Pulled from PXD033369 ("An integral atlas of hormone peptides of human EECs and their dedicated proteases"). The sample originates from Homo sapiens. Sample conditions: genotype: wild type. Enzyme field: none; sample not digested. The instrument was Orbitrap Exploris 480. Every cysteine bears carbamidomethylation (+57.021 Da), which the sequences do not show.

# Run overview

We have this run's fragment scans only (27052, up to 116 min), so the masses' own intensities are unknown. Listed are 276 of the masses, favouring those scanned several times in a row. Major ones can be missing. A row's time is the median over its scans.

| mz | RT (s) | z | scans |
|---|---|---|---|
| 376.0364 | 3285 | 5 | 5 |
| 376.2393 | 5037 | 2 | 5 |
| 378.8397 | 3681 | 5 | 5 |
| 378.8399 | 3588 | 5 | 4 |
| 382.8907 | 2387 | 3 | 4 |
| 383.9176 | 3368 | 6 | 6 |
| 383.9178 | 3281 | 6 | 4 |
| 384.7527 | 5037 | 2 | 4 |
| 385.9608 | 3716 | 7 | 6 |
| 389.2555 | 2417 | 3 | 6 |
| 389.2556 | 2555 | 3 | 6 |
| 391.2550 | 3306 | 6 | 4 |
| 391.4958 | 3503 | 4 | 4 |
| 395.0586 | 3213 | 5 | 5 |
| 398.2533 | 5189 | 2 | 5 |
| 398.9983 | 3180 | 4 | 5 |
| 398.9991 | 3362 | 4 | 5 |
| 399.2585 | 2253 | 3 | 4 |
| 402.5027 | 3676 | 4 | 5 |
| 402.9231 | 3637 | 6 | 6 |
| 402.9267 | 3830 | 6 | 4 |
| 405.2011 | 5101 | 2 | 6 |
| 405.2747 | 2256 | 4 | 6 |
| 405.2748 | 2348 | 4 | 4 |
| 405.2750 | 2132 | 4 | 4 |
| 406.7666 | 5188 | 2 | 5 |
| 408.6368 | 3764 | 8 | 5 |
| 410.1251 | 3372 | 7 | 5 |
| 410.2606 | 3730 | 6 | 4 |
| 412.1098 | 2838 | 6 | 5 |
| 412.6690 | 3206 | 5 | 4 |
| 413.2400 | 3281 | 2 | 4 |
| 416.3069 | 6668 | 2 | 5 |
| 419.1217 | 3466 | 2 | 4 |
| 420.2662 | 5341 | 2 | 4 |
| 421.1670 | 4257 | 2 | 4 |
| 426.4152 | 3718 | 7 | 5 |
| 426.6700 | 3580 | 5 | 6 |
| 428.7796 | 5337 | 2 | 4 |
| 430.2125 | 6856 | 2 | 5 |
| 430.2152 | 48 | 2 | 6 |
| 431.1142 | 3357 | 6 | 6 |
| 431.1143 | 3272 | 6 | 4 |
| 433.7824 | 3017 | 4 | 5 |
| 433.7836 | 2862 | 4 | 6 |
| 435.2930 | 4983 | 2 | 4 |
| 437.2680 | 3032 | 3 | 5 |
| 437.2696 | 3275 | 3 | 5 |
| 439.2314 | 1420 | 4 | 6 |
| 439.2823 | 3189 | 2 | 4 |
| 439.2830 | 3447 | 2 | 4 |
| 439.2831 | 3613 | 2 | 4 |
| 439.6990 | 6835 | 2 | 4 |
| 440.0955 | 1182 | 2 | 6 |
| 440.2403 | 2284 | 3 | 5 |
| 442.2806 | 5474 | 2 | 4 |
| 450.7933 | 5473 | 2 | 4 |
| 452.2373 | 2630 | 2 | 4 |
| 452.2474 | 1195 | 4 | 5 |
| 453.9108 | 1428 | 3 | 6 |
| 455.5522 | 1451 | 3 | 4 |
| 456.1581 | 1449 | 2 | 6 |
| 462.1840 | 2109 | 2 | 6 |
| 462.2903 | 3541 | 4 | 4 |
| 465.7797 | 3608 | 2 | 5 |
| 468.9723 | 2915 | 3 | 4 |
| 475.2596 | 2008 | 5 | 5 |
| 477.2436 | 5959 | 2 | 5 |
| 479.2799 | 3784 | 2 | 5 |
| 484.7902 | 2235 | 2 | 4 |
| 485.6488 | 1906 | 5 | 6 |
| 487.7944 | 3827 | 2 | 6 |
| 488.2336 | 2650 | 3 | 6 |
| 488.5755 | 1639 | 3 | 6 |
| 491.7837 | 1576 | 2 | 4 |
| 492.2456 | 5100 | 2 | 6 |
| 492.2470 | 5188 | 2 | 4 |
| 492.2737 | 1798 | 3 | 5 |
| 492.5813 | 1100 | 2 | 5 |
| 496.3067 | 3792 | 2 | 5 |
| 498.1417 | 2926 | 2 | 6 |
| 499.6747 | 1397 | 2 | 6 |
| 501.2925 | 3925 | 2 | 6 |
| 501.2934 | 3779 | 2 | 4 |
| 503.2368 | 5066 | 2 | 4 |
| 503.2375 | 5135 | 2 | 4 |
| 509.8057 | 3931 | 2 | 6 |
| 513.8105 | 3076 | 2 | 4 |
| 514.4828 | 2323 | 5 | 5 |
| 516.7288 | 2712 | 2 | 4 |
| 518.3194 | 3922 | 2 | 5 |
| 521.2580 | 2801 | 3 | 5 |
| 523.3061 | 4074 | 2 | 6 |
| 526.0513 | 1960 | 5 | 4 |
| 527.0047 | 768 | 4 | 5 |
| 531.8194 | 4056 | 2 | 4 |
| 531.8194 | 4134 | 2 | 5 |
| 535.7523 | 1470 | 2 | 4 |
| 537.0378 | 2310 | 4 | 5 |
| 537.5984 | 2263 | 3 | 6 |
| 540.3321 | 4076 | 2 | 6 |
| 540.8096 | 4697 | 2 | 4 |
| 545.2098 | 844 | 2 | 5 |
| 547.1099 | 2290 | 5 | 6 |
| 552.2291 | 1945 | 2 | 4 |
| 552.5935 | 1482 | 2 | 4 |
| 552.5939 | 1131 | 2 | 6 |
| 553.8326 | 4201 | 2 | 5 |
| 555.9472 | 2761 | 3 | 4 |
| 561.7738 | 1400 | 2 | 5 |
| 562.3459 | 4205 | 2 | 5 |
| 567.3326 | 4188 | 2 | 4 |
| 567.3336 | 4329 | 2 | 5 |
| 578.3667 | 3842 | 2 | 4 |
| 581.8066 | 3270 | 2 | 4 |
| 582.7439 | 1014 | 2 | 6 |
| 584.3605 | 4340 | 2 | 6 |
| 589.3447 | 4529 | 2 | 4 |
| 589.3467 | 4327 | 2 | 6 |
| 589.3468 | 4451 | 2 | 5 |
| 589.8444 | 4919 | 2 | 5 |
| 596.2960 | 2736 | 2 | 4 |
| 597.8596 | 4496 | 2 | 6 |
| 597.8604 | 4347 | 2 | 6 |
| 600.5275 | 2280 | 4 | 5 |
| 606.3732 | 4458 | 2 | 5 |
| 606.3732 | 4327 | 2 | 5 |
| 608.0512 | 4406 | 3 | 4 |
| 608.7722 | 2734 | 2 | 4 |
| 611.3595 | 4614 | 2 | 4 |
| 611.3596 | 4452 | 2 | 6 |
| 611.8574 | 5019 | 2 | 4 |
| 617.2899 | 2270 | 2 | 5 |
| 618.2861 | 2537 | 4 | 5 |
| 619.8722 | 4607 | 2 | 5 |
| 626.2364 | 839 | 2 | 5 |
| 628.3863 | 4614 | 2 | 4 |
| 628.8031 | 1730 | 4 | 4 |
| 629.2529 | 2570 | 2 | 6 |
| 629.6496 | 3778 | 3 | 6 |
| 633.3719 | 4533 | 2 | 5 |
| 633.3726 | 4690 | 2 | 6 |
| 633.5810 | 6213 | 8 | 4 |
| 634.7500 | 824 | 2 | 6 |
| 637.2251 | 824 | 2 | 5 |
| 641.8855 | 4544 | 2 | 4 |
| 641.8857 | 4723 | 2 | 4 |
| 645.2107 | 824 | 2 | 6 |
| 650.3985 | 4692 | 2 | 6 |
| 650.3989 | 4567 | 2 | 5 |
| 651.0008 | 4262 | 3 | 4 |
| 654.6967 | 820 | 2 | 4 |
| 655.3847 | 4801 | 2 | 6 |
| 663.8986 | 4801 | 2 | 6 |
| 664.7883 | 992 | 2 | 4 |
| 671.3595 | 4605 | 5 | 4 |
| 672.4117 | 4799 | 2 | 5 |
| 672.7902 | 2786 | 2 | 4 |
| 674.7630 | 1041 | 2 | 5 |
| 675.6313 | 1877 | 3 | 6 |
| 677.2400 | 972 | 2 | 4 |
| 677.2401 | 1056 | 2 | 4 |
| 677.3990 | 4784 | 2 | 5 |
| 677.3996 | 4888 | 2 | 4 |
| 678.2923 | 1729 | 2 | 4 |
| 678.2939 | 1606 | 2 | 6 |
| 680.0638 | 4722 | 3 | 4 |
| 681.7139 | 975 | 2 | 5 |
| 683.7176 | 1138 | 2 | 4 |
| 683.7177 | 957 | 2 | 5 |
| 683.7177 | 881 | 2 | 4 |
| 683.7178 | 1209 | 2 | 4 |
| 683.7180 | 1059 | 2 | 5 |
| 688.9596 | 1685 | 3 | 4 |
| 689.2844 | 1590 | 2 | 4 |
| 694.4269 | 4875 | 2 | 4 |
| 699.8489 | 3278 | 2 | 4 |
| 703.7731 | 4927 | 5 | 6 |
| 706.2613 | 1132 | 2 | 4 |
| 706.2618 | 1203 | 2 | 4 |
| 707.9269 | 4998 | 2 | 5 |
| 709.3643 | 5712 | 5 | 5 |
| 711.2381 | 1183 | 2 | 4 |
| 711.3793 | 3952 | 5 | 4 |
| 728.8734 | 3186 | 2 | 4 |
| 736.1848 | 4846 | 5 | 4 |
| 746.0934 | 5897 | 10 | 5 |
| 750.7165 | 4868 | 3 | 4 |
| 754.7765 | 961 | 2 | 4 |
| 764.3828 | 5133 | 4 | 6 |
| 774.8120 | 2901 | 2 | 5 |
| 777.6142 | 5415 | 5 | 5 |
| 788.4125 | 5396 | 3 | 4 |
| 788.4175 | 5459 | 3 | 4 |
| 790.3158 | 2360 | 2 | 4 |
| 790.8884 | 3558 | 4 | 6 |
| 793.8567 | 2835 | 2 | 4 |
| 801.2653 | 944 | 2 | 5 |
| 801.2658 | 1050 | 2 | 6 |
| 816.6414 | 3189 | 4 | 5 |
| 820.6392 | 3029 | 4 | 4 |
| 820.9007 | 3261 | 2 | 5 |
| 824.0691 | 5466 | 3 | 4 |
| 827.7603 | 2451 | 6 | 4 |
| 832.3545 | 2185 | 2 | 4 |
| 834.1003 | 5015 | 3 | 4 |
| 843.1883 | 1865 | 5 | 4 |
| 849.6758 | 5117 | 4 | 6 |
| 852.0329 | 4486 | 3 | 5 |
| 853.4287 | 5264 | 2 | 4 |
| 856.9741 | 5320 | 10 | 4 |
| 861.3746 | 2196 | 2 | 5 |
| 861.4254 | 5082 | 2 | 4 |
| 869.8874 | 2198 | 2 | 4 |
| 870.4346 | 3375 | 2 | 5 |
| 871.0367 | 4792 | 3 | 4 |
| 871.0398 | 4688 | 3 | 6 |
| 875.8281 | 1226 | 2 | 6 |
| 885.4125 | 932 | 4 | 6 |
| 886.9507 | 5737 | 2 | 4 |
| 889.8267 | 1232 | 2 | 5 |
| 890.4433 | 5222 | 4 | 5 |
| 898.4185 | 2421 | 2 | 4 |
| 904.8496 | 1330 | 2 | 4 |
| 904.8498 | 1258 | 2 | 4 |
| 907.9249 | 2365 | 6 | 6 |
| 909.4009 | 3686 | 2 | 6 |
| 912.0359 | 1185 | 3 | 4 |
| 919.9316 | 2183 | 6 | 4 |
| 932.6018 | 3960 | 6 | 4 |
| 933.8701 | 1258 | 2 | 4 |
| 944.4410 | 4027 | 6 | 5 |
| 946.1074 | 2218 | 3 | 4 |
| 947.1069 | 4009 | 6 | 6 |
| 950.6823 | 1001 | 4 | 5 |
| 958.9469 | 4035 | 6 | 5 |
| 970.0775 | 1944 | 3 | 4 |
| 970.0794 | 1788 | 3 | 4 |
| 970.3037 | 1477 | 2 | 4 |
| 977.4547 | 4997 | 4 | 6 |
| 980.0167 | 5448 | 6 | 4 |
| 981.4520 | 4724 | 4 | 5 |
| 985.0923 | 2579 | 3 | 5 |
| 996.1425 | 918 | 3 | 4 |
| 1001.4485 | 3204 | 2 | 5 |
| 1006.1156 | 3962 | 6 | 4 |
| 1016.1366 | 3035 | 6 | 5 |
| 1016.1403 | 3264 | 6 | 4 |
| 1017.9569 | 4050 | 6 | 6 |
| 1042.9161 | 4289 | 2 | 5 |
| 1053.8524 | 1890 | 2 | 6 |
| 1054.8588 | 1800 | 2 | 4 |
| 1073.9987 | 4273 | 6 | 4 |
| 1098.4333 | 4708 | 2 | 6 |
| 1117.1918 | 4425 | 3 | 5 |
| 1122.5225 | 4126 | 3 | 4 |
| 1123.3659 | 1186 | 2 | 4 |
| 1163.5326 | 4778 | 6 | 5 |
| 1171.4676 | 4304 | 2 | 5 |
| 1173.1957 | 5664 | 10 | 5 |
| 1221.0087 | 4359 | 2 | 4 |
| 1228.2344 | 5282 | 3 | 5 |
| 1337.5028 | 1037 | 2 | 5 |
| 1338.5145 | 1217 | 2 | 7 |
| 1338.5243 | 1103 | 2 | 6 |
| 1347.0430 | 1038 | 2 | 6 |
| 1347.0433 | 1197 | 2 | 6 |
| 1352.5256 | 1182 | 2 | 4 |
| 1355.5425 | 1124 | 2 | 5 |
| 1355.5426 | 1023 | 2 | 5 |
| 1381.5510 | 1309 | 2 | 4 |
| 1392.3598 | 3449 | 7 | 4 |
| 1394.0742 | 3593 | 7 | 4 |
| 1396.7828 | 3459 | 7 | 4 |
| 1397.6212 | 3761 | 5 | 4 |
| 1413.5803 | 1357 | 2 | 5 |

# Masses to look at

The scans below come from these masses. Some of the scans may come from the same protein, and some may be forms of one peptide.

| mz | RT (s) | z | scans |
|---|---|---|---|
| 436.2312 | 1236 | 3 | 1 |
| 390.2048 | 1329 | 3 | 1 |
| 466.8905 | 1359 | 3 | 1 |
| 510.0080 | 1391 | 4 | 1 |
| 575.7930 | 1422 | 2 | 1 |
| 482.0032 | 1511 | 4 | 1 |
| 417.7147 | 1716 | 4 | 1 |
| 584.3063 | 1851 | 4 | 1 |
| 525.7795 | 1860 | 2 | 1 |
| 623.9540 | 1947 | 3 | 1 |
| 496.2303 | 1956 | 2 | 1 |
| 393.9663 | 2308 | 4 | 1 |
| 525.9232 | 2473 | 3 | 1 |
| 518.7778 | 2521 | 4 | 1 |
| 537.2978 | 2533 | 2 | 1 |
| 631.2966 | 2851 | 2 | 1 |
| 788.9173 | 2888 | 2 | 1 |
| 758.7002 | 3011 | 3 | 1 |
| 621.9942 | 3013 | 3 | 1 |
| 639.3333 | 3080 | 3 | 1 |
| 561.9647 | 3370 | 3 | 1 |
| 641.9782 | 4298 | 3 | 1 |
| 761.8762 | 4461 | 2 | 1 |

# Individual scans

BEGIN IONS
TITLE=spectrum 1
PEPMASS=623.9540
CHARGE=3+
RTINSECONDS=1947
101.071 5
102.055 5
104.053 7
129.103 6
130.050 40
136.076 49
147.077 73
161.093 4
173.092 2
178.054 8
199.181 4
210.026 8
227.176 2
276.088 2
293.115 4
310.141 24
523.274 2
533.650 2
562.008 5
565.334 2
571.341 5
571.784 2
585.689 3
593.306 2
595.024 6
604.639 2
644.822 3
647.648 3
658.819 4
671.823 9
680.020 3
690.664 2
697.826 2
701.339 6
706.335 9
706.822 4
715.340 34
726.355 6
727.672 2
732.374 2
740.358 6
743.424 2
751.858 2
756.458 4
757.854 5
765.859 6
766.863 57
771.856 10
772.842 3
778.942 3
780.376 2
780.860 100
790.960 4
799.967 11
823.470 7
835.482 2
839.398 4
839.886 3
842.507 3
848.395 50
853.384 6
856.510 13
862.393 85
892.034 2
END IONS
Ranked matches:
1. EDIANRSRAEAESMYQ (high, 90%)
Source protein: Keratin, type II cytoskeletal 8 (KRT8, P05787) (or a close relative)
Assignments: Q immonium = 101.071, a1 = 102.055, M immonium = 104.053, y1-NH3 = 130.050, Y immonium = 136.076, y1 = 147.077, y2-NH3 = 293.115, y2 = 310.141, b10++ = 571.784, b12++ = 671.823, b13-H2O++ = 706.335, b13-NH3++ = 706.822, b13++ = 715.340, b14-H2O++ = 771.856, b14++ = 780.860, b15-H2O++ = 853.384, b15++ = 862.393

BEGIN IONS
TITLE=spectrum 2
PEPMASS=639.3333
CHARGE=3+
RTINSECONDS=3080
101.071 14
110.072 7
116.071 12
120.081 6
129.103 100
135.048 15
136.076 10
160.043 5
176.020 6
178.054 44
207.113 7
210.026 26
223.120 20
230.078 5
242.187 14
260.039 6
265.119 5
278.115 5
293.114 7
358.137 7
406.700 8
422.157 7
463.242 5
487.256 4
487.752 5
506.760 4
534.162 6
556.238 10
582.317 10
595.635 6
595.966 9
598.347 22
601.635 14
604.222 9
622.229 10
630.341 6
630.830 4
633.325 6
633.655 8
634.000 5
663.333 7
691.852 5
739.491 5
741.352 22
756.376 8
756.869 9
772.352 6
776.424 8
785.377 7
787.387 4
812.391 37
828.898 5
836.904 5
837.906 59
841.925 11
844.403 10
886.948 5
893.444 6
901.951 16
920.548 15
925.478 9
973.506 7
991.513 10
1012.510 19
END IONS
Ranked matches:
1. IKYEELQSLAGKHGDDL (very high, 99%)
Source protein: Keratin, type II cytoskeletal 8 (KRT8, P05787) (or a close relative)
Assignments: Q immonium = 101.071, H immonium = 110.072, Y immonium = 136.076, b2 = 242.187, y8++ = 406.700, YEE internal = 422.157, y9++ = 463.242, b8-H2O++ = 487.256, b8-NH3++ = 487.752, y10++ = 506.760, y5 = 556.238, y16+++ = 601.635, precursor-H2O+++ = 633.325, precursor-NH3+++ = 633.655, b5 = 663.333, y13++ = 691.852, y7 = 741.352, y14++ = 756.376, b6 = 776.424, y8 = 812.391, y15-H2O++ = 828.898, y15++ = 837.906, y16-NH3++ = 893.444, y16++ = 901.951, y9 = 925.478, b8-H2O = 973.506, b8 = 991.513, y10 = 1012.510

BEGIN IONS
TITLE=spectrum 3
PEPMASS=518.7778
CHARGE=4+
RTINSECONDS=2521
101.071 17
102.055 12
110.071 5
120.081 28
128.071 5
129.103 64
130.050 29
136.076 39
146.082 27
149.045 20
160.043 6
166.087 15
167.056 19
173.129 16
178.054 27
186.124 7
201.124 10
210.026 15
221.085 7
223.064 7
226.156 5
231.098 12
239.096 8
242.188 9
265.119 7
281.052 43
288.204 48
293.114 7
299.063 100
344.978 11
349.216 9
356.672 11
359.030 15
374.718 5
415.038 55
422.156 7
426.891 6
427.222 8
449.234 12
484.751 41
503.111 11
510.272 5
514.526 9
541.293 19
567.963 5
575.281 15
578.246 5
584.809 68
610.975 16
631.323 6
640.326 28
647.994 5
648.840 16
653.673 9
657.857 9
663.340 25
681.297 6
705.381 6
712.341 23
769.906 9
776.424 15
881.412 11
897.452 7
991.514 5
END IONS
Compared with scan 2, this peptide measures about 156.10 Da heavier. Shared peaks include that scan's b2, b5, b6 and b8. Shifted by that mass, divided by the ion's charge: scan 2's y5 to 712.341 (y6 here), y7 to 897.452 (y8 here), y8++ to 484.751 (y9++ here), y9++ to 541.293 (y10++ here), y10++ to 584.809 (y11++ here).
Ranked matches:
1. IKYEELQSLAGKHGDDLR (very high, 99%)
Source protein: Keratin, type II cytoskeletal 8 (KRT8, P05787) (or a close relative)
Assignments: Q immonium = 101.071, E immonium = 102.055, H immonium = 110.071, Y immonium = 136.076, b2 = 242.188, y2 = 288.204, y6++ = 356.672, YEE internal = 422.156, y8++ = 449.234, y9++ = 484.751, precursor-NH3++++ = 514.526, y10++ = 541.293, y5 = 575.281, y11++ = 584.809, y16+++ = 610.975, y12-NH3++ = 640.326, y12++ = 648.840, y17+++ = 653.673, b5 = 663.340, y13++ = 705.381, y6 = 712.341, y14++ = 769.906, b6 = 776.424, y8 = 897.452, b8 = 991.514

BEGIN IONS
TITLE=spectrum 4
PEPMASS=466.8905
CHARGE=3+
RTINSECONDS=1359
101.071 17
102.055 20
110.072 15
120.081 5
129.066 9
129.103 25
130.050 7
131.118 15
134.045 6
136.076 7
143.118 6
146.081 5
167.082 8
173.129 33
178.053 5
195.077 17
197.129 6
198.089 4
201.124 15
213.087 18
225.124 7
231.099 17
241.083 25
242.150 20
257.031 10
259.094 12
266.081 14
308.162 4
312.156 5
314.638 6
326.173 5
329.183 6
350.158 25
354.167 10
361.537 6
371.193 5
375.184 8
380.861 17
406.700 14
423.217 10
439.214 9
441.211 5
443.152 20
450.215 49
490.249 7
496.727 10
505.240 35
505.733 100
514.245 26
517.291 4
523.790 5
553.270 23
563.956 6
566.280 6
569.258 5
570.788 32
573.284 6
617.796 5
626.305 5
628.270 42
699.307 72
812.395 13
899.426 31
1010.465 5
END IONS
Ranked matches:
1. EELQSLAGKHGDD (very high, 99%)
Source protein: Keratin, type II cytoskeletal 8 (KRT8, P05787) (or a close relative)
Assignments: Q immonium = 101.071, a1 = 102.055, H immonium = 110.072, AG internal = 129.066, y1 = 134.045, SL-CO internal = 173.129, SL internal = 201.124, a2 = 231.099, b2-H2O = 241.083, LQ internal = 242.150, b2 = 259.094, y6++ = 314.638, LQS internal = 329.183, y7++ = 350.158, b3-H2O = 354.167, ELQ internal = 371.193, y11+++ = 380.861, y8++ = 406.700, y9-H2O++ = 441.211, y4 = 443.152, y9++ = 450.215, y10-H2O++ = 505.240, y10-NH3++ = 505.733, y10++ = 514.245, b5-H2O = 569.258, y11++ = 570.788, y12-H2O++ = 626.305, y6 = 628.270, y7 = 699.307, y8 = 812.395, y9 = 899.426, y10-NH3 = 1010.465

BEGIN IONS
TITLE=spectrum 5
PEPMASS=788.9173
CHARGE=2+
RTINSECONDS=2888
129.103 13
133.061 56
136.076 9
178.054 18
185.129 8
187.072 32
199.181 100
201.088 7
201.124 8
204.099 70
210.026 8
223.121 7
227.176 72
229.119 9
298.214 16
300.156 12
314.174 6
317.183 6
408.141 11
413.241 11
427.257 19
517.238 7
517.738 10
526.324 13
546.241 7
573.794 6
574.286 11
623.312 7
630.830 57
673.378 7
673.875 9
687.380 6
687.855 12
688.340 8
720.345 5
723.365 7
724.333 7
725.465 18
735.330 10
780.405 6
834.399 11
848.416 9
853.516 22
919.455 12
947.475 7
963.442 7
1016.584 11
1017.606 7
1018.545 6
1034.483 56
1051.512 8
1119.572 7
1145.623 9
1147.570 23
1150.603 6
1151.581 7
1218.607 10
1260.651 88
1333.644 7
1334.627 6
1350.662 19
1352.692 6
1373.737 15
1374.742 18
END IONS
Ranked matches:
1. IIAEVKAQYEDIAN (very high, 99%)
Source protein: Keratin, type II cytoskeletal 8 (KRT8, P05787) (or a close relative)
Assignments: y1 = 133.061, Y immonium = 136.076, IA internal = 185.129, y2-NH3 = 187.072, a2 = 199.181, AE internal = 201.088, EV-CO internal = 201.124, y2 = 204.099, b2 = 227.176, EV internal = 229.119, b3 = 298.214, y3-NH3 = 300.156, IAE internal = 314.174, y3 = 317.183, YED internal = 408.141, IAEV internal = 413.241, b4 = 427.257, b5 = 526.324, b11++ = 630.830, y13-H2O++ = 723.365, b7 = 725.465, precursor-NH3++ = 780.405, b8 = 853.516, b9 = 1016.584, y9-NH3 = 1034.483, y9 = 1051.512, b10 = 1145.623, b11 = 1260.651, y12-NH3 = 1333.644, y12 = 1350.662, b12 = 1373.737, b12 iso1 = 1374.742

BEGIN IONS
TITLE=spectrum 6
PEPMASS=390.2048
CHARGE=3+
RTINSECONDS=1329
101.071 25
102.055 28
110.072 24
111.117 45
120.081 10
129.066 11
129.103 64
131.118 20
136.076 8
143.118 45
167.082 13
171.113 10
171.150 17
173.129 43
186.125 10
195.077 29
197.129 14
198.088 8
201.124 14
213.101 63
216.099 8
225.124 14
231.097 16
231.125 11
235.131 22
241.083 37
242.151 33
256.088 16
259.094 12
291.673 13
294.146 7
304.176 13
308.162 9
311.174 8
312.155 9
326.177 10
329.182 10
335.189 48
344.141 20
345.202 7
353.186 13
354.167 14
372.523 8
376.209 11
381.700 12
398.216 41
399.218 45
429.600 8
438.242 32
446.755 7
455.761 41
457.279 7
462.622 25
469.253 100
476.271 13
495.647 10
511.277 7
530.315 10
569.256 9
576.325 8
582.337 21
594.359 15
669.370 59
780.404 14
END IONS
Compared with scan 4, the neutral mass is about 230.06 Da lighter. Recurring here: scan 4's b2. Shifted by that mass, divided by the ion's charge: that scan's y4 to 213.101 (y2 here), y6 to 398.216 (y4 here), y7 to 469.253 (y5 here), y7++ to 235.131 (y5++ here), y8 to 582.337 (y6 here).
Ranked matches:
1. EELQSLAGKHG (very high, 99%)
Source protein: Keratin, type II cytoskeletal 8 (KRT8, P05787) (or a close relative)
Assignments: Q immonium = 101.071, a1 = 102.055, H immonium = 110.072, AG internal = 129.066, SL-CO internal = 173.129, GK internal = 186.125, QS-H2O internal = 198.088, SL internal = 201.124, y2 = 213.101, QS internal = 216.099, a2 = 231.097, y5++ = 235.131, b2-H2O = 241.083, LQ internal = 242.151, b2 = 259.094, y6++ = 291.673, y9+++ = 304.176, LQS-H2O internal = 311.174, LQS internal = 329.182, y7++ = 335.189, b3-H2O = 354.167, y4 = 398.216, y8++ = 399.218, y9-H2O++ = 446.755, y9++ = 455.761, y5 = 469.253, y10-H2O++ = 511.277, b5-H2O = 569.256, y6 = 582.337, y7 = 669.370, y8-NH3 = 780.404

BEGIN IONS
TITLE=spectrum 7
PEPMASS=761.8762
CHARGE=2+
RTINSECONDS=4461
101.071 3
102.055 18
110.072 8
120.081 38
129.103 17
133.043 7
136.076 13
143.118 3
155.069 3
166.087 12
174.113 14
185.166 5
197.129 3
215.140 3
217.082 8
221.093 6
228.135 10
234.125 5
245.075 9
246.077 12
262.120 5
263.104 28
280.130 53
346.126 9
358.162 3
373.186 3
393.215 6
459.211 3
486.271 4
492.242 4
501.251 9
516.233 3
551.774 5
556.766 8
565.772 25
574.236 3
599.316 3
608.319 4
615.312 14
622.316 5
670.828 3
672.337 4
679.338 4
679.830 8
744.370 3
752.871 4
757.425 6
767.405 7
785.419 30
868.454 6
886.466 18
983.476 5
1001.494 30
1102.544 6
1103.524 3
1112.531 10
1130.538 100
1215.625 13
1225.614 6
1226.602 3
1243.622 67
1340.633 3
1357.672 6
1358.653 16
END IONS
Ranked matches:
1. ESRLEGLTDEINF (very high, 99%)
Source protein: Keratin, type II cytoskeletal 8 (KRT8, P05787) (or a close relative)
Assignments: a1 = 102.055, F immonium = 120.081, y1 = 166.087, LT-H2O internal = 197.129, LT internal = 215.140, b2 = 217.082, IN internal = 228.135, y2-H2O = 262.120, y2-NH3 = 263.104, y2 = 280.130, TDE internal = 346.126, DEI internal = 358.162, b3 = 373.186, y3 = 393.215, LTDE internal = 459.211, b4 = 486.271, b9-H2O++ = 492.242, b9++ = 501.251, b10-H2O++ = 556.766, b10++ = 565.772, b5 = 615.312, b11++ = 622.316, b12-NH3++ = 670.828, b6 = 672.337, b12++ = 679.338, precursor-H2O++ = 752.871, a7 = 757.425, b7-H2O = 767.405, b7 = 785.419, b8-H2O = 868.454, b8 = 886.466, b9-H2O = 983.476, b9 = 1001.494, a10 = 1102.544, b10-H2O = 1112.531, b10 = 1130.538, a11 = 1215.625, b11-H2O = 1225.614, b11-NH3 = 1226.602, b11 = 1243.622, b12-NH3 = 1340.633, b12 = 1357.672

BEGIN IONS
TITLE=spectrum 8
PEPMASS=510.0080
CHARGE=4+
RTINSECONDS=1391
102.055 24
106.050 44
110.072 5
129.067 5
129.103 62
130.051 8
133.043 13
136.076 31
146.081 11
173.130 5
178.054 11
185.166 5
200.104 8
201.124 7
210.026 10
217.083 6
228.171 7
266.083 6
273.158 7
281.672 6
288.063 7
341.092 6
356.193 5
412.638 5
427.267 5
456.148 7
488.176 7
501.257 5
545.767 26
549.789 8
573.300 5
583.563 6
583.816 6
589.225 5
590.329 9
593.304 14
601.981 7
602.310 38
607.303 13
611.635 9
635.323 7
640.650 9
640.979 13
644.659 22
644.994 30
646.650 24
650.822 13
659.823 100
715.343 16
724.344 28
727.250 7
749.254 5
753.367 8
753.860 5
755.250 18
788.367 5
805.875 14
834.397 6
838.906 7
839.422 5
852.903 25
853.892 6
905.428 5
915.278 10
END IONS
Ranked matches:
1. VKAQYEDIANRSRAEAES (very high, 99%)
Source protein: Keratin, type II cytoskeletal 8 (KRT8, P05787) (or a close relative)
Assignments: E immonium = 102.055, y1 = 106.050, Y immonium = 136.076, AQ internal = 200.104, y2-H2O = 217.083, b2 = 228.171, b4 = 427.267, y10++ = 545.767, b5-NH3 = 573.300, b5 = 590.329, y11-H2O++ = 593.304, y11++ = 602.310, b17+++ = 644.659, b17+++ iso1 = 644.994, y17+++ = 646.650, y12-H2O++ = 650.822, y12++ = 659.823, y13-H2O++ = 715.343, y13++ = 724.344, y14++ = 805.875, b7 = 834.397

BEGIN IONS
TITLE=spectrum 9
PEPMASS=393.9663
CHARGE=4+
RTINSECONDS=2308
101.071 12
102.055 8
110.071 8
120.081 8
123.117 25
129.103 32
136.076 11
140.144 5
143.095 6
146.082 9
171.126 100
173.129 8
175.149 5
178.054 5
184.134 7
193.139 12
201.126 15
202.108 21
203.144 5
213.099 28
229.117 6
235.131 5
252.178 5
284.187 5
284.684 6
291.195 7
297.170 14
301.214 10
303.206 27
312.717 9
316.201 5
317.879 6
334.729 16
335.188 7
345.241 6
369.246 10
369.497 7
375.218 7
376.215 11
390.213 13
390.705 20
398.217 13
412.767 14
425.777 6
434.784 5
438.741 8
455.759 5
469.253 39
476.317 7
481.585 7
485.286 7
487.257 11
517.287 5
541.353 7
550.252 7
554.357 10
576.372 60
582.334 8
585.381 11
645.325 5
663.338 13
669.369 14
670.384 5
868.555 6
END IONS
Against scan 2, this peptide measures about 343.14 Da lighter. Shared peaks include scan 2's b5. Shifted by that mass, divided by the ion's charge: that scan's y5 to 213.099 (y2 here), y7 to 398.217 (y4 here), y8 to 469.253 (y5 here), y8++ to 235.131 (y5++ here), y9 to 582.334 (y6 here).
Ranked matches:
1. IKYEELQSLAGKHG (very high, 99%)
Source protein: Keratin, type II cytoskeletal 8 (KRT8, P05787) (or a close relative)
Assignments: Q immonium = 101.071, E immonium = 102.055, H immonium = 110.071, Y immonium = 136.076, y2 = 213.099, y5++ = 235.131, y7++ = 335.188, y8-H2O++ = 390.213, y8-NH3++ = 390.705, y4 = 398.217, y9++ = 455.759, y5 = 469.253, y13+++ = 487.257, KYEE internal = 550.252, y6 = 582.334, b5-H2O = 645.325, b5 = 663.338, y7 = 669.369

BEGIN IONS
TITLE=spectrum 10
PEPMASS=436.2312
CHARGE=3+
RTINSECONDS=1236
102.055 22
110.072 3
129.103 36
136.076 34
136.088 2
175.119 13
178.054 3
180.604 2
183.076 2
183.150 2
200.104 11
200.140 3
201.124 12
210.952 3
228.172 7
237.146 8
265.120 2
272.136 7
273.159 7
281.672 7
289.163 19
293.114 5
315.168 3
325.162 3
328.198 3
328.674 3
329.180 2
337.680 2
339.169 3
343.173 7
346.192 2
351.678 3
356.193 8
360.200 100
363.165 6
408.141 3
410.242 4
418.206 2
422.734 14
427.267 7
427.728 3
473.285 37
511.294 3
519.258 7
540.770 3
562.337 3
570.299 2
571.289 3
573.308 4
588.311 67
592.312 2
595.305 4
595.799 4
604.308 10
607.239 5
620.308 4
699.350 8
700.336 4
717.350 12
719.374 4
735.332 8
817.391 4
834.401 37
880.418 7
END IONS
Against scan 8, the neutral mass is about 730.33 Da lighter. Shared peaks include that scan's b2, b4 and b7. Shifted by that mass, divided by the ion's charge: that scan's y10++ to 180.604 (y3++ here), y11++ to 237.146 (y4++ here).
Ranked matches:
1. VKAQYEDIANR (very high, 99%)
Source protein: Keratin, type II cytoskeletal 8 (KRT8, P05787) (or a close relative)
Assignments: E immonium = 102.055, Y immonium = 136.076, y1 = 175.119, y3++ = 180.604, AQ internal = 200.104, KA internal = 200.140, b2 = 228.172, y4++ = 237.146, YE-CO internal = 265.120, y2-NH3 = 272.136, y2 = 289.163, YE internal = 293.114, KAQ internal = 328.198, y3-NH3 = 343.173, b6-NH3++ = 351.678, y3 = 360.200, AQY internal = 363.165, YED internal = 408.141, b4-NH3 = 410.242, b4 = 427.267, y4 = 473.285, y5-H2O = 570.299, y5-NH3 = 571.289, b5-NH3 = 573.308, y5 = 588.311, y10-H2O++ = 595.305, y10-NH3++ = 595.799, y10++ = 604.308, y6-H2O = 699.350, y6 = 717.350, b6 = 719.374, b7 = 834.401, y7 = 880.418

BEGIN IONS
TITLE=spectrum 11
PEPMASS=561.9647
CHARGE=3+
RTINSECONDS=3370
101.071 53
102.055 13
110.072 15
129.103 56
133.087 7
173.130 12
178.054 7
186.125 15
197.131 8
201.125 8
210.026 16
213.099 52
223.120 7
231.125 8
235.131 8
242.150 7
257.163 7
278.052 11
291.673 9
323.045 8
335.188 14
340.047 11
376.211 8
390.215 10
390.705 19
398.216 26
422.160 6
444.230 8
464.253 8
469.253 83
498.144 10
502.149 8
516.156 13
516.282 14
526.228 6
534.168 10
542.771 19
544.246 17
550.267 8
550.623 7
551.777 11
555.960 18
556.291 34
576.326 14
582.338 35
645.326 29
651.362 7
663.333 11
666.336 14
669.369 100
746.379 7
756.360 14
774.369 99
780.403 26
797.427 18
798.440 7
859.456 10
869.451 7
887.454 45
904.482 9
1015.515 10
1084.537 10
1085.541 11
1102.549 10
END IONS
Against scan 9, the neutral mass is about 111.04 Da heavier. The peaks in common include scan 9's y2, y4, y5, y5++, y6, y7 and y7++. Moved by the same mass: that scan's b5 to 774.369 (b6 here).
Ranked matches:
1. (pyro)-QIKYEELQSLAGKHG (very high, 99%)
Source protein: Keratin, type II cytoskeletal 8 (KRT8, P05787) (or a close relative)
Assignments: Q immonium = 101.071, E immonium = 102.055, H immonium = 110.072, SL-CO internal = 173.130, GK internal = 186.125, a2 = 197.131, SL internal = 201.125, y2 = 213.099, y5++ = 235.131, LQ internal = 242.150, AGK internal = 257.163, y6++ = 291.673, y7++ = 335.188, y8-H2O++ = 390.215, y8-NH3++ = 390.705, y4 = 398.216, YEE internal = 422.160, b7++ = 444.230, y5 = 469.253, b4 = 516.282, b9-H2O++ = 542.771, b9++ = 551.777, precursor-H2O+++ = 555.960, precursor-NH3+++ = 556.291, y6 = 582.338, b5 = 645.326, y7-H2O = 651.362, y12++ = 666.336, y7 = 669.369, a6 = 746.379, b6-H2O = 756.360, b6 = 774.369, y8-NH3 = 780.403, y8 = 797.427, a7 = 859.456, b7-H2O = 869.451, b7 = 887.454, b8 = 1015.515, b9-H2O = 1084.537, b9-H2O iso1 = 1085.541, b9 = 1102.549

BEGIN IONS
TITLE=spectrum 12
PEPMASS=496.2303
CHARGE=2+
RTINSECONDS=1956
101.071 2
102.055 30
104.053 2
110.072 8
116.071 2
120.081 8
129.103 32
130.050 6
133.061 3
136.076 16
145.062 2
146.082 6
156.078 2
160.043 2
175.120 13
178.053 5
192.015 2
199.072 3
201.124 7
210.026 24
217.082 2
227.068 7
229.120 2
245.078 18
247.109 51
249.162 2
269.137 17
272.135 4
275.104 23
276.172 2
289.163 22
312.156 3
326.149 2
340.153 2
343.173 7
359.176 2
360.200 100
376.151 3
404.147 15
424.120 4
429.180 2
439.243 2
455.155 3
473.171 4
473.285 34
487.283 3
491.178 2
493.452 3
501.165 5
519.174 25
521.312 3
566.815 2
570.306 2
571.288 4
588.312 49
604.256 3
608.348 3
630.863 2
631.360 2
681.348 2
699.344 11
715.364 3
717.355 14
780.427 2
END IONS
Against scan 10, this peptide measures about 315.23 Da lighter. Shared peaks include that scan's y1, y2, y3, y4, y5 and y6. Moved by the same mass: that scan's b6 to 404.147 (b3 here), b7 to 519.174 (b4 here).
Ranked matches:
1. (pyro)-QYEDIANR (very high, 99%)
Source protein: Keratin, type II cytoskeletal 8 (KRT8, P05787) (or a close relative)
Assignments: Q immonium = 101.071, E immonium = 102.055, Y immonium = 136.076, y1 = 175.120, DI-CO internal = 201.124, ED-CO internal = 217.082, ED-H2O internal = 227.068, DI internal = 229.120, ED internal = 245.078, a2 = 247.109, y2-NH3 = 272.135, b2 = 275.104, y2 = 289.163, y3-NH3 = 343.173, y3 = 360.200, a3 = 376.151, b3 = 404.147, y4 = 473.285, a4 = 491.178, b4-H2O = 501.165, b4 = 519.174, y5-H2O = 570.306, y5-NH3 = 571.288, y5 = 588.312, y6-H2O = 699.344, y6 = 717.355

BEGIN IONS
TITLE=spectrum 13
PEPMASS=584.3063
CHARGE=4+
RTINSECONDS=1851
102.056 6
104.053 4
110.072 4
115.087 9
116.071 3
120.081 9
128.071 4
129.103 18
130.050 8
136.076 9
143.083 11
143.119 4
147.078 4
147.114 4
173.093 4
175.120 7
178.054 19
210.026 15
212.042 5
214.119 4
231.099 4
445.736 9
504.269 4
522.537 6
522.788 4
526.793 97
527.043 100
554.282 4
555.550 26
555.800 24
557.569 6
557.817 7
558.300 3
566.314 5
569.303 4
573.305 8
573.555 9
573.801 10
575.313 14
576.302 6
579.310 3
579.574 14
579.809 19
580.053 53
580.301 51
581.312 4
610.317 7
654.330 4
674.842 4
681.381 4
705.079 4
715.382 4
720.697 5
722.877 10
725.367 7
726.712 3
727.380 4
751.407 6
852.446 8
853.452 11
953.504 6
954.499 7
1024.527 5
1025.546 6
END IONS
Ranked matches:
1. DDLRRTKTEISEMNRNISR (high, 90%)
Source protein: Keratin, type II cytoskeletal 8 (KRT8, P05787) (or a close relative)
Assignments: E immonium = 102.056, M immonium = 104.053, y1 = 175.120, y7++ = 445.736, y17++++ = 526.793, y17++++ iso1 = 527.043, y18++++ = 555.550, y18++++ iso1 = 555.800, b9++ = 558.300, precursor-H2O++++ = 579.809, precursor-NH3++++ = 580.053, precursor-NH3++++ iso1 = 580.301, y10++ = 610.317, y11++ = 674.842, b18+++ = 720.697, b12++ = 722.877, y12++ = 725.367

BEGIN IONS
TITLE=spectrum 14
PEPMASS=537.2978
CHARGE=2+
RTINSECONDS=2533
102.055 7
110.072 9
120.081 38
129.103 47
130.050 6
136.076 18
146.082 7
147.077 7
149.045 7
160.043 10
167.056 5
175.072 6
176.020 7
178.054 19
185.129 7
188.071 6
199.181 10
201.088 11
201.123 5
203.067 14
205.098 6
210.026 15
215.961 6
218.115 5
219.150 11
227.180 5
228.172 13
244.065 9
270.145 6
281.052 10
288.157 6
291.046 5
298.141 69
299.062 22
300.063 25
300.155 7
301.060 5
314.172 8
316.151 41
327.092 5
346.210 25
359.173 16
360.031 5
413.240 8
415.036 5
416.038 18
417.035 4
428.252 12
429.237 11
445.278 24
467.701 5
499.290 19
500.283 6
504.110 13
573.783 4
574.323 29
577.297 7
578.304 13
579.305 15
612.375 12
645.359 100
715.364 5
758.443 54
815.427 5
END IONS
Ranked matches:
1. DSIIAEVKAQ (very high, 99%)
Source protein: Keratin, type II cytoskeletal 8 (KRT8, P05787) (or a close relative)
Assignments: E immonium = 102.055, y1-NH3 = 130.050, y1 = 147.077, a2 = 175.072, IA internal = 185.129, y2-NH3 = 201.088, SI internal = 201.123, b2 = 203.067, y2 = 218.115, VK internal = 228.172, a3 = 288.157, b3-H2O = 298.141, AEV internal = 300.155, IAE internal = 314.172, b3 = 316.151, y3 = 346.210, IAEV internal = 413.240, y4-NH3 = 428.252, b4 = 429.237, y4 = 445.278, y5 = 574.323, y6 = 645.359, y7 = 758.443

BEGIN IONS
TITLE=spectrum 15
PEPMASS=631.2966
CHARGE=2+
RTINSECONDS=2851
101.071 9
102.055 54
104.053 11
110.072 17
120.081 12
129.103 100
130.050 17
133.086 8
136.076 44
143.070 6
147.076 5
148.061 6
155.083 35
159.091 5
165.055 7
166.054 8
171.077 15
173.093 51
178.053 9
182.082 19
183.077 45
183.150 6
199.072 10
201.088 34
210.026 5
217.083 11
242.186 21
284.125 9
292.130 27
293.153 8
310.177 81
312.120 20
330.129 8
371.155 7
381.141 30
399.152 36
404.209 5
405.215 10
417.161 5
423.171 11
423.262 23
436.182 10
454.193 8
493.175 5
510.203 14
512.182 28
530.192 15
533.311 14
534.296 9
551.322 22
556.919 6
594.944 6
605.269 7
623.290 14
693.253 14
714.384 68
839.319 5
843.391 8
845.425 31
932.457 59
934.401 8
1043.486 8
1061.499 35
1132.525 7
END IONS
Ranked matches:
1. EAESMYQIKY (very high, 99%)
Source protein: Keratin, type II cytoskeletal 8 (KRT8, P05787) (or a close relative)
Assignments: Q immonium = 101.071, a1 = 102.055, M immonium = 104.053, Y immonium = 136.076, a2 = 173.093, y1 = 182.082, b2-H2O = 183.077, ES-H2O internal = 199.072, b2 = 201.088, ES internal = 217.083, IK internal = 242.186, YQ internal = 292.130, y2-NH3 = 293.153, y2 = 310.177, b3-H2O = 312.120, b3 = 330.129, b4-H2O = 399.152, YQI internal = 405.215, b4 = 417.161, MYQ internal = 423.171, y3 = 423.262, SMYQ internal = 510.203, b5-H2O = 530.192, y4-H2O = 533.311, y4-NH3 = 534.296, y4 = 551.322, b6-H2O = 693.253, y5 = 714.384, b7 = 839.319, y6 = 845.425, y7 = 932.457, b8-H2O = 934.401, y8-H2O = 1043.486, y8 = 1061.499

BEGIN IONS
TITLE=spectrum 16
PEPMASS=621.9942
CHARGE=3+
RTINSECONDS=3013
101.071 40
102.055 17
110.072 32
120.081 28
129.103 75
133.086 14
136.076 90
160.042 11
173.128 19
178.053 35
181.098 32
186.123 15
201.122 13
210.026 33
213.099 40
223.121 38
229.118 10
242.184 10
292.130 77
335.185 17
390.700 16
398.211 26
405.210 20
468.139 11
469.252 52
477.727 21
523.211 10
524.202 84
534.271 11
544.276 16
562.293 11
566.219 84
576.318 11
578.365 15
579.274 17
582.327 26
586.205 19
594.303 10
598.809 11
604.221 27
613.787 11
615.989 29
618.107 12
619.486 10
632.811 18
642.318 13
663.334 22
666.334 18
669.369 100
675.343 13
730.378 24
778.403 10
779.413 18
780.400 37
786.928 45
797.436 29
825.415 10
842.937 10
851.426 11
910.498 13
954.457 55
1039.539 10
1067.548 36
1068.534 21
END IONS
Compared with scan 9, the neutral mass is about 291.12 Da heavier. Recurring here: that scan's y2, y4, y5, y6, y7 and y7++. Shifted by that mass: that scan's b5 to 954.457 (b7 here).
Ranked matches:
1. YQIKYEELQSLAGKHG (very high, 99%)
Source protein: Keratin, type II cytoskeletal 8 (KRT8, P05787) (or a close relative)
Assignments: Q immonium = 101.071, E immonium = 102.055, H immonium = 110.072, Y immonium = 136.076, SL-CO internal = 173.128, GK internal = 186.123, SL internal = 201.122, y2 = 213.099, IK internal = 242.184, b2 = 292.130, y7++ = 335.185, y8-NH3++ = 390.700, y4 = 398.211, b3 = 405.210, y5 = 469.252, b7++ = 477.727, b8++ = 534.271, y6 = 582.327, precursor-H2O+++ = 615.989, b10-H2O++ = 632.811, y12++ = 666.334, y7 = 669.369, y13++ = 730.378, y14-NH3++ = 778.403, y8-H2O = 779.413, y8-NH3 = 780.400, y14++ = 786.928, y8 = 797.436, b6 = 825.415, y9 = 910.498, b7 = 954.457, y10 = 1039.539, b8 = 1067.548

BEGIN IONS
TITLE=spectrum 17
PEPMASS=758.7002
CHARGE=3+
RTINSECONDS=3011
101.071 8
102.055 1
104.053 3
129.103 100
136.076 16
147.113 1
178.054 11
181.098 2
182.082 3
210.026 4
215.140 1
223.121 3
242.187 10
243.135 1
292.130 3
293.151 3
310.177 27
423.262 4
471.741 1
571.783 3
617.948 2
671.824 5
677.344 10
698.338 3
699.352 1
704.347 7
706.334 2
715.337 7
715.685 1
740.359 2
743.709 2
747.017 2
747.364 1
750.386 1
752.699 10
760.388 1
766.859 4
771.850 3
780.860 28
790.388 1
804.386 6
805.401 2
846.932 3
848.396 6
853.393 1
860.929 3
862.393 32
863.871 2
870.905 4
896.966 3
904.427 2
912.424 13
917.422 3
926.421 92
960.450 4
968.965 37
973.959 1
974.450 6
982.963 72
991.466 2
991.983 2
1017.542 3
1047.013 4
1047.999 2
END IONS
Compared with scan 1, the neutral mass is about 404.24 Da heavier. Recurring here: scan 1's b10++, b12++, b13++, b14++ and b15++.
Ranked matches:
1. EDIANRSRAEAESMYQIKY (very high, 98%)
Source protein: Keratin, type II cytoskeletal 8 (KRT8, P05787) (or a close relative)
Assignments: Q immonium = 101.071, a1 = 102.055, M immonium = 104.053, Y immonium = 136.076, y1 = 182.082, IK internal = 242.187, YQ internal = 292.130, y2-NH3 = 293.151, y2 = 310.177, y3 = 423.262, b8++ = 471.741, b10++ = 571.783, b12++ = 671.824, y17+++ = 677.344, b13-H2O++ = 706.334, b13++ = 715.337, y18+++ = 715.685, precursor-H2O+++ = 752.699, b14-H2O++ = 771.850, b14++ = 780.860, b15-H2O++ = 853.393, b15++ = 862.393, b16-H2O++ = 917.422, b16++ = 926.421, b17-H2O++ = 973.959, b17-NH3++ = 974.450, b17++ = 982.963, b18++ = 1047.013

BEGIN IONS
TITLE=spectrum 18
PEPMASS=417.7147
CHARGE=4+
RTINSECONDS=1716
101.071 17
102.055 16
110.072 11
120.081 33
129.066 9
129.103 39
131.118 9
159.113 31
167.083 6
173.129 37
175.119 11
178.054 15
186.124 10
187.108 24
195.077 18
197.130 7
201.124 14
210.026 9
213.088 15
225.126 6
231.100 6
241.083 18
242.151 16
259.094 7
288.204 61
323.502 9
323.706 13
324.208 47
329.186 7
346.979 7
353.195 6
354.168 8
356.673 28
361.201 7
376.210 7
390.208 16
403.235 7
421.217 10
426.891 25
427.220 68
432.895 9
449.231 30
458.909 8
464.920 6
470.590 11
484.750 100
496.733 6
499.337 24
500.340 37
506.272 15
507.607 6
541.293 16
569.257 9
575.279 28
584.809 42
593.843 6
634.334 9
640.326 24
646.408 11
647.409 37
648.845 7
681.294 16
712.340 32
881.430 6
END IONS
Against scan 4, the neutral mass is about 269.18 Da heavier. Recurring here: that scan's b2. Moved by the same mass, divided by the ion's charge: scan 4's y1 to 403.235 (y3 here), y4 to 712.340 (y6 here), y6++ to 449.231 (y8++ here), y7++ to 484.750 (y9++ here), y8++ to 541.293 (y10++ here).
Ranked matches:
1. EELQSLAGKHGDDLR (very high, 99%)
Source protein: Keratin, type II cytoskeletal 8 (KRT8, P05787) (or a close relative)
Assignments: Q immonium = 101.071, a1 = 102.055, H immonium = 110.072, AG internal = 129.066, SL-CO internal = 173.129, y1 = 175.119, GK internal = 186.124, SL internal = 201.124, a2 = 231.100, b2-H2O = 241.083, LQ internal = 242.151, b2 = 259.094, y2 = 288.204, y9+++ = 323.502, y13++++ = 353.195, b3-H2O = 354.168, y6++ = 356.673, y10+++ = 361.201, y11+++ = 390.208, y3 = 403.235, y12+++ = 432.895, y8++ = 449.231, y13+++ = 470.590, y9++ = 484.750, y10++ = 541.293, b5-H2O = 569.257, y5 = 575.279, y11++ = 584.809, y12-NH3++ = 640.326, y12++ = 648.845, y6 = 712.340

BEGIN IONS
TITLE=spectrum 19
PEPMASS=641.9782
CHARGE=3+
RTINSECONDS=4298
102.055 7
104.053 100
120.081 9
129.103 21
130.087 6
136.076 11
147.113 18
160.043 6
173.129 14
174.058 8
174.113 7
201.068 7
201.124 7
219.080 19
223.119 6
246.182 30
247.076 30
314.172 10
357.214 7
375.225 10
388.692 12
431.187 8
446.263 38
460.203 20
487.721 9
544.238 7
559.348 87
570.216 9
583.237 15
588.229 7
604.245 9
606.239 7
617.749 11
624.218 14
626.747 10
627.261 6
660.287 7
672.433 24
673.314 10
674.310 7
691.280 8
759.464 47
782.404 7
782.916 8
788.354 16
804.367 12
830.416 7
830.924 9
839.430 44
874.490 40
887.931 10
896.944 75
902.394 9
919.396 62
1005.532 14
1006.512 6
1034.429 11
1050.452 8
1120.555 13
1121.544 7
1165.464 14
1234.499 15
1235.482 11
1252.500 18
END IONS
Ranked matches:
1. MDNSRSLDMDSIIAEVK (very high, 99%)
Source protein: Keratin, type II cytoskeletal 8 (KRT8, P05787) (or a close relative)
Assignments: E immonium = 102.055, M immonium = 104.053, y1-H2O = 129.103, y1-NH3 = 130.087, y1 = 147.113, SL-CO internal = 173.129, SL internal = 201.124, a2 = 219.080, y2 = 246.182, b2 = 247.076, IAE internal = 314.172, y3-H2O = 357.214, y3 = 375.225, y4 = 446.263, b8++ = 460.203, y5 = 559.348, b10++ = 583.237, b11-H2O++ = 617.749, b11++ = 626.747, y6 = 672.433, b6 = 691.280, y7 = 759.464, y14++ = 782.404, b7 = 804.367, y15-NH3++ = 830.924, y15++ = 839.430, y8 = 874.490, y16-H2O++ = 887.931, y16++ = 896.944, b8 = 919.396, y9 = 1005.532, y10 = 1120.555, b10 = 1165.464, b11-NH3 = 1235.482, b11 = 1252.500

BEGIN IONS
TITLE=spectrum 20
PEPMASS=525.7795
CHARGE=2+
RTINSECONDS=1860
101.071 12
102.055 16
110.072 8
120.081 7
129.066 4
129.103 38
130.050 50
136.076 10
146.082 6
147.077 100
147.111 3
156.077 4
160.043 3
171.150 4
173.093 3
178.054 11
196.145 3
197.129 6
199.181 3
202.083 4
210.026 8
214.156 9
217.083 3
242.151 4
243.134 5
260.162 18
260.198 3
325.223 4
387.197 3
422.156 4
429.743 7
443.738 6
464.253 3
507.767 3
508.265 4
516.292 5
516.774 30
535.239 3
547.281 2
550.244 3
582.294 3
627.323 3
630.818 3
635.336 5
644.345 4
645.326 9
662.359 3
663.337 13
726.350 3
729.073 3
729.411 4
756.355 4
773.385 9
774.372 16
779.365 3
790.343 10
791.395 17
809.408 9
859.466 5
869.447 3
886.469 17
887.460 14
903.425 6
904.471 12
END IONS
Ranked matches:
1. QIKYEELQ (very high, 98%)
Source protein: Keratin, type II cytoskeletal 8 (KRT8, P05787) (or a close relative)
Assignments: a1 = 101.071, E immonium = 102.055, y1-H2O = 129.066, y1-NH3 = 130.050, Y immonium = 136.076, y1 = 147.077, a2 = 214.156, b2 = 242.151, y2-NH3 = 243.134, y2 = 260.162, b6-H2O++ = 387.197, YEE internal = 422.156, b7-H2O++ = 443.738, precursor-H2O++ = 516.774, YEEL internal = 535.239, b5-H2O = 644.345, b5-NH3 = 645.326, b5 = 662.359, b6-H2O = 773.385, b6-NH3 = 774.372, b6 = 791.395, y6 = 809.408, b7-H2O = 886.469, b7-NH3 = 887.460, b7 = 904.471

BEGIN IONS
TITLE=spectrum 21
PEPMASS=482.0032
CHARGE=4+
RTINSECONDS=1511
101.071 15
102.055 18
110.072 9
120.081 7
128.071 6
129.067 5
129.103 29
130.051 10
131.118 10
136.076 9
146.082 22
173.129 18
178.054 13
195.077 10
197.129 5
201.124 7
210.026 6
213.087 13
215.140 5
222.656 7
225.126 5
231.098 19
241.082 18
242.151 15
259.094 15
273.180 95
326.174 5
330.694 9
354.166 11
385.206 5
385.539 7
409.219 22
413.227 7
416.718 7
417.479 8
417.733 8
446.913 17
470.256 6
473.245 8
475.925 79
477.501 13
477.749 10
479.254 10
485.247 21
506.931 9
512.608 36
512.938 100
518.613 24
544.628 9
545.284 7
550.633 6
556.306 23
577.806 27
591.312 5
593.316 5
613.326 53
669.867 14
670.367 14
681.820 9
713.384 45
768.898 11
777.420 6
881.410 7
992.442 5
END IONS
Compared with scan 18, this peptide measures about 257.15 Da heavier. The peaks in common include scan 18's b2. Moved by the same mass, divided by the ion's charge: scan 18's y6++ to 485.247 (y8++ here), y8++ to 577.806 (y10++ here), y9++ to 613.326 (y11++ here), y9+++ to 409.219 (y11+++ here), y10++ to 669.867 (y12++ here).
Ranked matches:
1. EELQSLAGKHGDDLRRT (very high, 99%)
Source protein: Keratin, type II cytoskeletal 8 (KRT8, P05787) (or a close relative)
Assignments: Q immonium = 101.071, a1 = 102.055, H immonium = 110.072, AG internal = 129.067, SL-CO internal = 173.129, SL internal = 201.124, a2 = 231.098, b2-H2O = 241.082, LQ internal = 242.151, b2 = 259.094, y4++ = 273.180, y5++ = 330.694, b3-H2O = 354.166, y10+++ = 385.539, y11+++ = 409.219, y7++ = 416.718, y15++++ = 417.479, y15++++ iso1 = 417.733, y12+++ = 446.913, y13+++ = 475.925, precursor-H2O++++ = 477.501, precursor-NH3++++ = 477.749, y8++ = 485.247, y14+++ = 518.613, y15+++ = 556.306, y10++ = 577.806, y11++ = 613.326, y12++ = 669.867, y12++ iso1 = 670.367, b13-H2O++ = 681.820, y13++ = 713.384, y14-NH3++ = 768.898, y14++ = 777.420

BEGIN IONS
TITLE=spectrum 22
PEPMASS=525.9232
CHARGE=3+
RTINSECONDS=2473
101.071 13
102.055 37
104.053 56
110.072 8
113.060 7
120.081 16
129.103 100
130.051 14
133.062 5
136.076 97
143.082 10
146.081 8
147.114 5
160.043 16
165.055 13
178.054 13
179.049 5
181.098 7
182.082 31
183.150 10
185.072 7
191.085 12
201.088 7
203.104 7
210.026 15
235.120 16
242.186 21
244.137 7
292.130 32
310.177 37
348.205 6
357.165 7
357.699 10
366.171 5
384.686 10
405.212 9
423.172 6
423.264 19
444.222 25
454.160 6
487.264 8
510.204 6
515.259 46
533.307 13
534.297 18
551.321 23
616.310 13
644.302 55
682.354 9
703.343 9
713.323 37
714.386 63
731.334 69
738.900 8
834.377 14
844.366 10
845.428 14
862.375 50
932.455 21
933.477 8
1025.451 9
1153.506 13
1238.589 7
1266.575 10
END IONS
Compared with scan 15, the neutral mass is about 314.17 Da heavier. The peaks in common include scan 15's y1, y2, y3, y4, y5, y6 and y7. Shifted by that mass: scan 15's b2 to 515.259 (b5 here), b3 to 644.302 (b6 here), b4 to 731.334 (b7 here), b7 to 1153.506 (b10 here).
Ranked matches:
1. SRAEAESMYQIKY (very high, 99%)
Source protein: Keratin, type II cytoskeletal 8 (KRT8, P05787) (or a close relative)
Assignments: Q immonium = 101.071, E immonium = 102.055, M immonium = 104.053, Y immonium = 136.076, y1 = 182.082, AE internal = 201.088, IK internal = 242.186, b2 = 244.137, YQ internal = 292.130, y2 = 310.177, b7-H2O++ = 357.165, y5++ = 357.699, b7++ = 366.171, YQI internal = 405.212, b8-NH3++ = 423.172, y3 = 423.264, b4 = 444.222, a5 = 487.264, SMYQ internal = 510.204, b5 = 515.259, y4-H2O = 533.307, y4-NH3 = 534.297, y4 = 551.321, a6 = 616.310, b6 = 644.302, a7 = 703.343, b7-H2O = 713.323, y5 = 714.386, b7 = 731.334, a8 = 834.377, b8-H2O = 844.366, y6 = 845.428, b8 = 862.375, y7 = 932.455, b9 = 1025.451, b10 = 1153.506, a11 = 1238.589, b11 = 1266.575

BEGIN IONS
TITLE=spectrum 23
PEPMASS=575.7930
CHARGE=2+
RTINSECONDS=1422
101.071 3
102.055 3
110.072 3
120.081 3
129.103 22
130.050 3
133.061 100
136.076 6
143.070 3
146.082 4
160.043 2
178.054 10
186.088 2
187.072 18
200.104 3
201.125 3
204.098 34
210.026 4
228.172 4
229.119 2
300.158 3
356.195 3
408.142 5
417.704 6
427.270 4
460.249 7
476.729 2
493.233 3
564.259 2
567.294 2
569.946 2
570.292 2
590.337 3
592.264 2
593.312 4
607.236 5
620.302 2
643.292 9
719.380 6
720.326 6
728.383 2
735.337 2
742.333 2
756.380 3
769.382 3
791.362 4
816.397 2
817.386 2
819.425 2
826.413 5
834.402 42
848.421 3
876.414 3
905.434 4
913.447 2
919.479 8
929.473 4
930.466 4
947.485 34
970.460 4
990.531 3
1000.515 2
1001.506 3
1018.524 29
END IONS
Against scan 10, the neutral mass is about 156.10 Da lighter. Shared peaks include scan 10's b2, b4, b6 and b7. Shifted by that mass: scan 10's y2 to 133.061 (y1 here), y3 to 204.098 (y2 here).
Ranked matches:
1. VKAQYEDIAN (very high, 98%)
Source protein: Keratin, type II cytoskeletal 8 (KRT8, P05787) (or a close relative)
Assignments: Q immonium = 101.071, E immonium = 102.055, y1 = 133.061, Y immonium = 136.076, y2-H2O = 186.088, y2-NH3 = 187.072, AQ internal = 200.104, DI-CO internal = 201.125, y2 = 204.098, b2 = 228.172, DI internal = 229.119, y3-NH3 = 300.158, YED internal = 408.142, b7++ = 417.704, b4 = 427.270, b5 = 590.337, b6 = 719.380, b7-H2O = 816.397, b7 = 834.402, b8-H2O = 929.473, b8-NH3 = 930.466, b8 = 947.485, a9 = 990.531, b9-H2O = 1000.515, b9-NH3 = 1001.506, b9 = 1018.524

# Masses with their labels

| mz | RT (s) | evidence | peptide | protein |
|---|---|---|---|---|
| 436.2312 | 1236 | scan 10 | VKAQYEDIANR | KRT8 (or a close relative) |
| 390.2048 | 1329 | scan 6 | EELQSLAGKHG | KRT8 (or a close relative) |
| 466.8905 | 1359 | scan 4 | EELQSLAGKHGDD | KRT8 (or a close relative) |
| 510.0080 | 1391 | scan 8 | VKAQYEDIANRSRAEAES | KRT8 (or a close relative) |
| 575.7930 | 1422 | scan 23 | VKAQYEDIAN | KRT8 (or a close relative) |
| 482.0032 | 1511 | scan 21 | EELQSLAGKHGDDLRRT | KRT8 (or a close relative) |
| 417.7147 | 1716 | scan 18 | EELQSLAGKHGDDLR | KRT8 (or a close relative) |
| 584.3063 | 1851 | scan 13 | DDLRRTKTEISEMNRNISR | KRT8 (or a close relative) |
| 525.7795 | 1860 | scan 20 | QIKYEELQ | KRT8 (or a close relative) |
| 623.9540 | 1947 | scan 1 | EDIANRSRAEAESMYQ | KRT8 (or a close relative) |
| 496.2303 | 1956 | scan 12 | (pyro)-QYEDIANR | KRT8 (or a close relative) |
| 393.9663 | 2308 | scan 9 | IKYEELQSLAGKHG | KRT8 (or a close relative) |
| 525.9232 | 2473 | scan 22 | SRAEAESMYQIKY | KRT8 (or a close relative) |
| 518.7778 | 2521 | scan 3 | IKYEELQSLAGKHGDDLR | KRT8 (or a close relative) |
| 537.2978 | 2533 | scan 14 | DSIIAEVKAQ | KRT8 (or a close relative) |
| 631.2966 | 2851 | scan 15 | EAESMYQIKY | KRT8 (or a close relative) |
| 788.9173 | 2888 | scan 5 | IIAEVKAQYEDIAN | KRT8 (or a close relative) |
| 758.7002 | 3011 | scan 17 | EDIANRSRAEAESMYQIKY | KRT8 (or a close relative) |
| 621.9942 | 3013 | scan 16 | YQIKYEELQSLAGKHG | KRT8 (or a close relative) |
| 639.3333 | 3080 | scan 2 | IKYEELQSLAGKHGDDL | KRT8 (or a close relative) |
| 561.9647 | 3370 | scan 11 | (pyro)-QIKYEELQSLAGKHG | KRT8 (or a close relative) |
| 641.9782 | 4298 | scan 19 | MDNSRSLDMDSIIAEVK | KRT8 (or a close relative) |
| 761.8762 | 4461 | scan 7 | ESRLEGLTDEINF | KRT8 (or a close relative) |

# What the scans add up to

- Scans 1, 2, 3, 4, 5, 6, 7, 8, 9, 10, 11, 12, 13, 14, 15, 16, 17, 18, 19, 20, 21, 22 and 23: 23 peptides of Keratin, type II cytoskeletal 8 (KRT8, P05787). These scans cover residues 211-223 and 248-316 of its 483 residues. 6 of the peptides could also come from a close relative.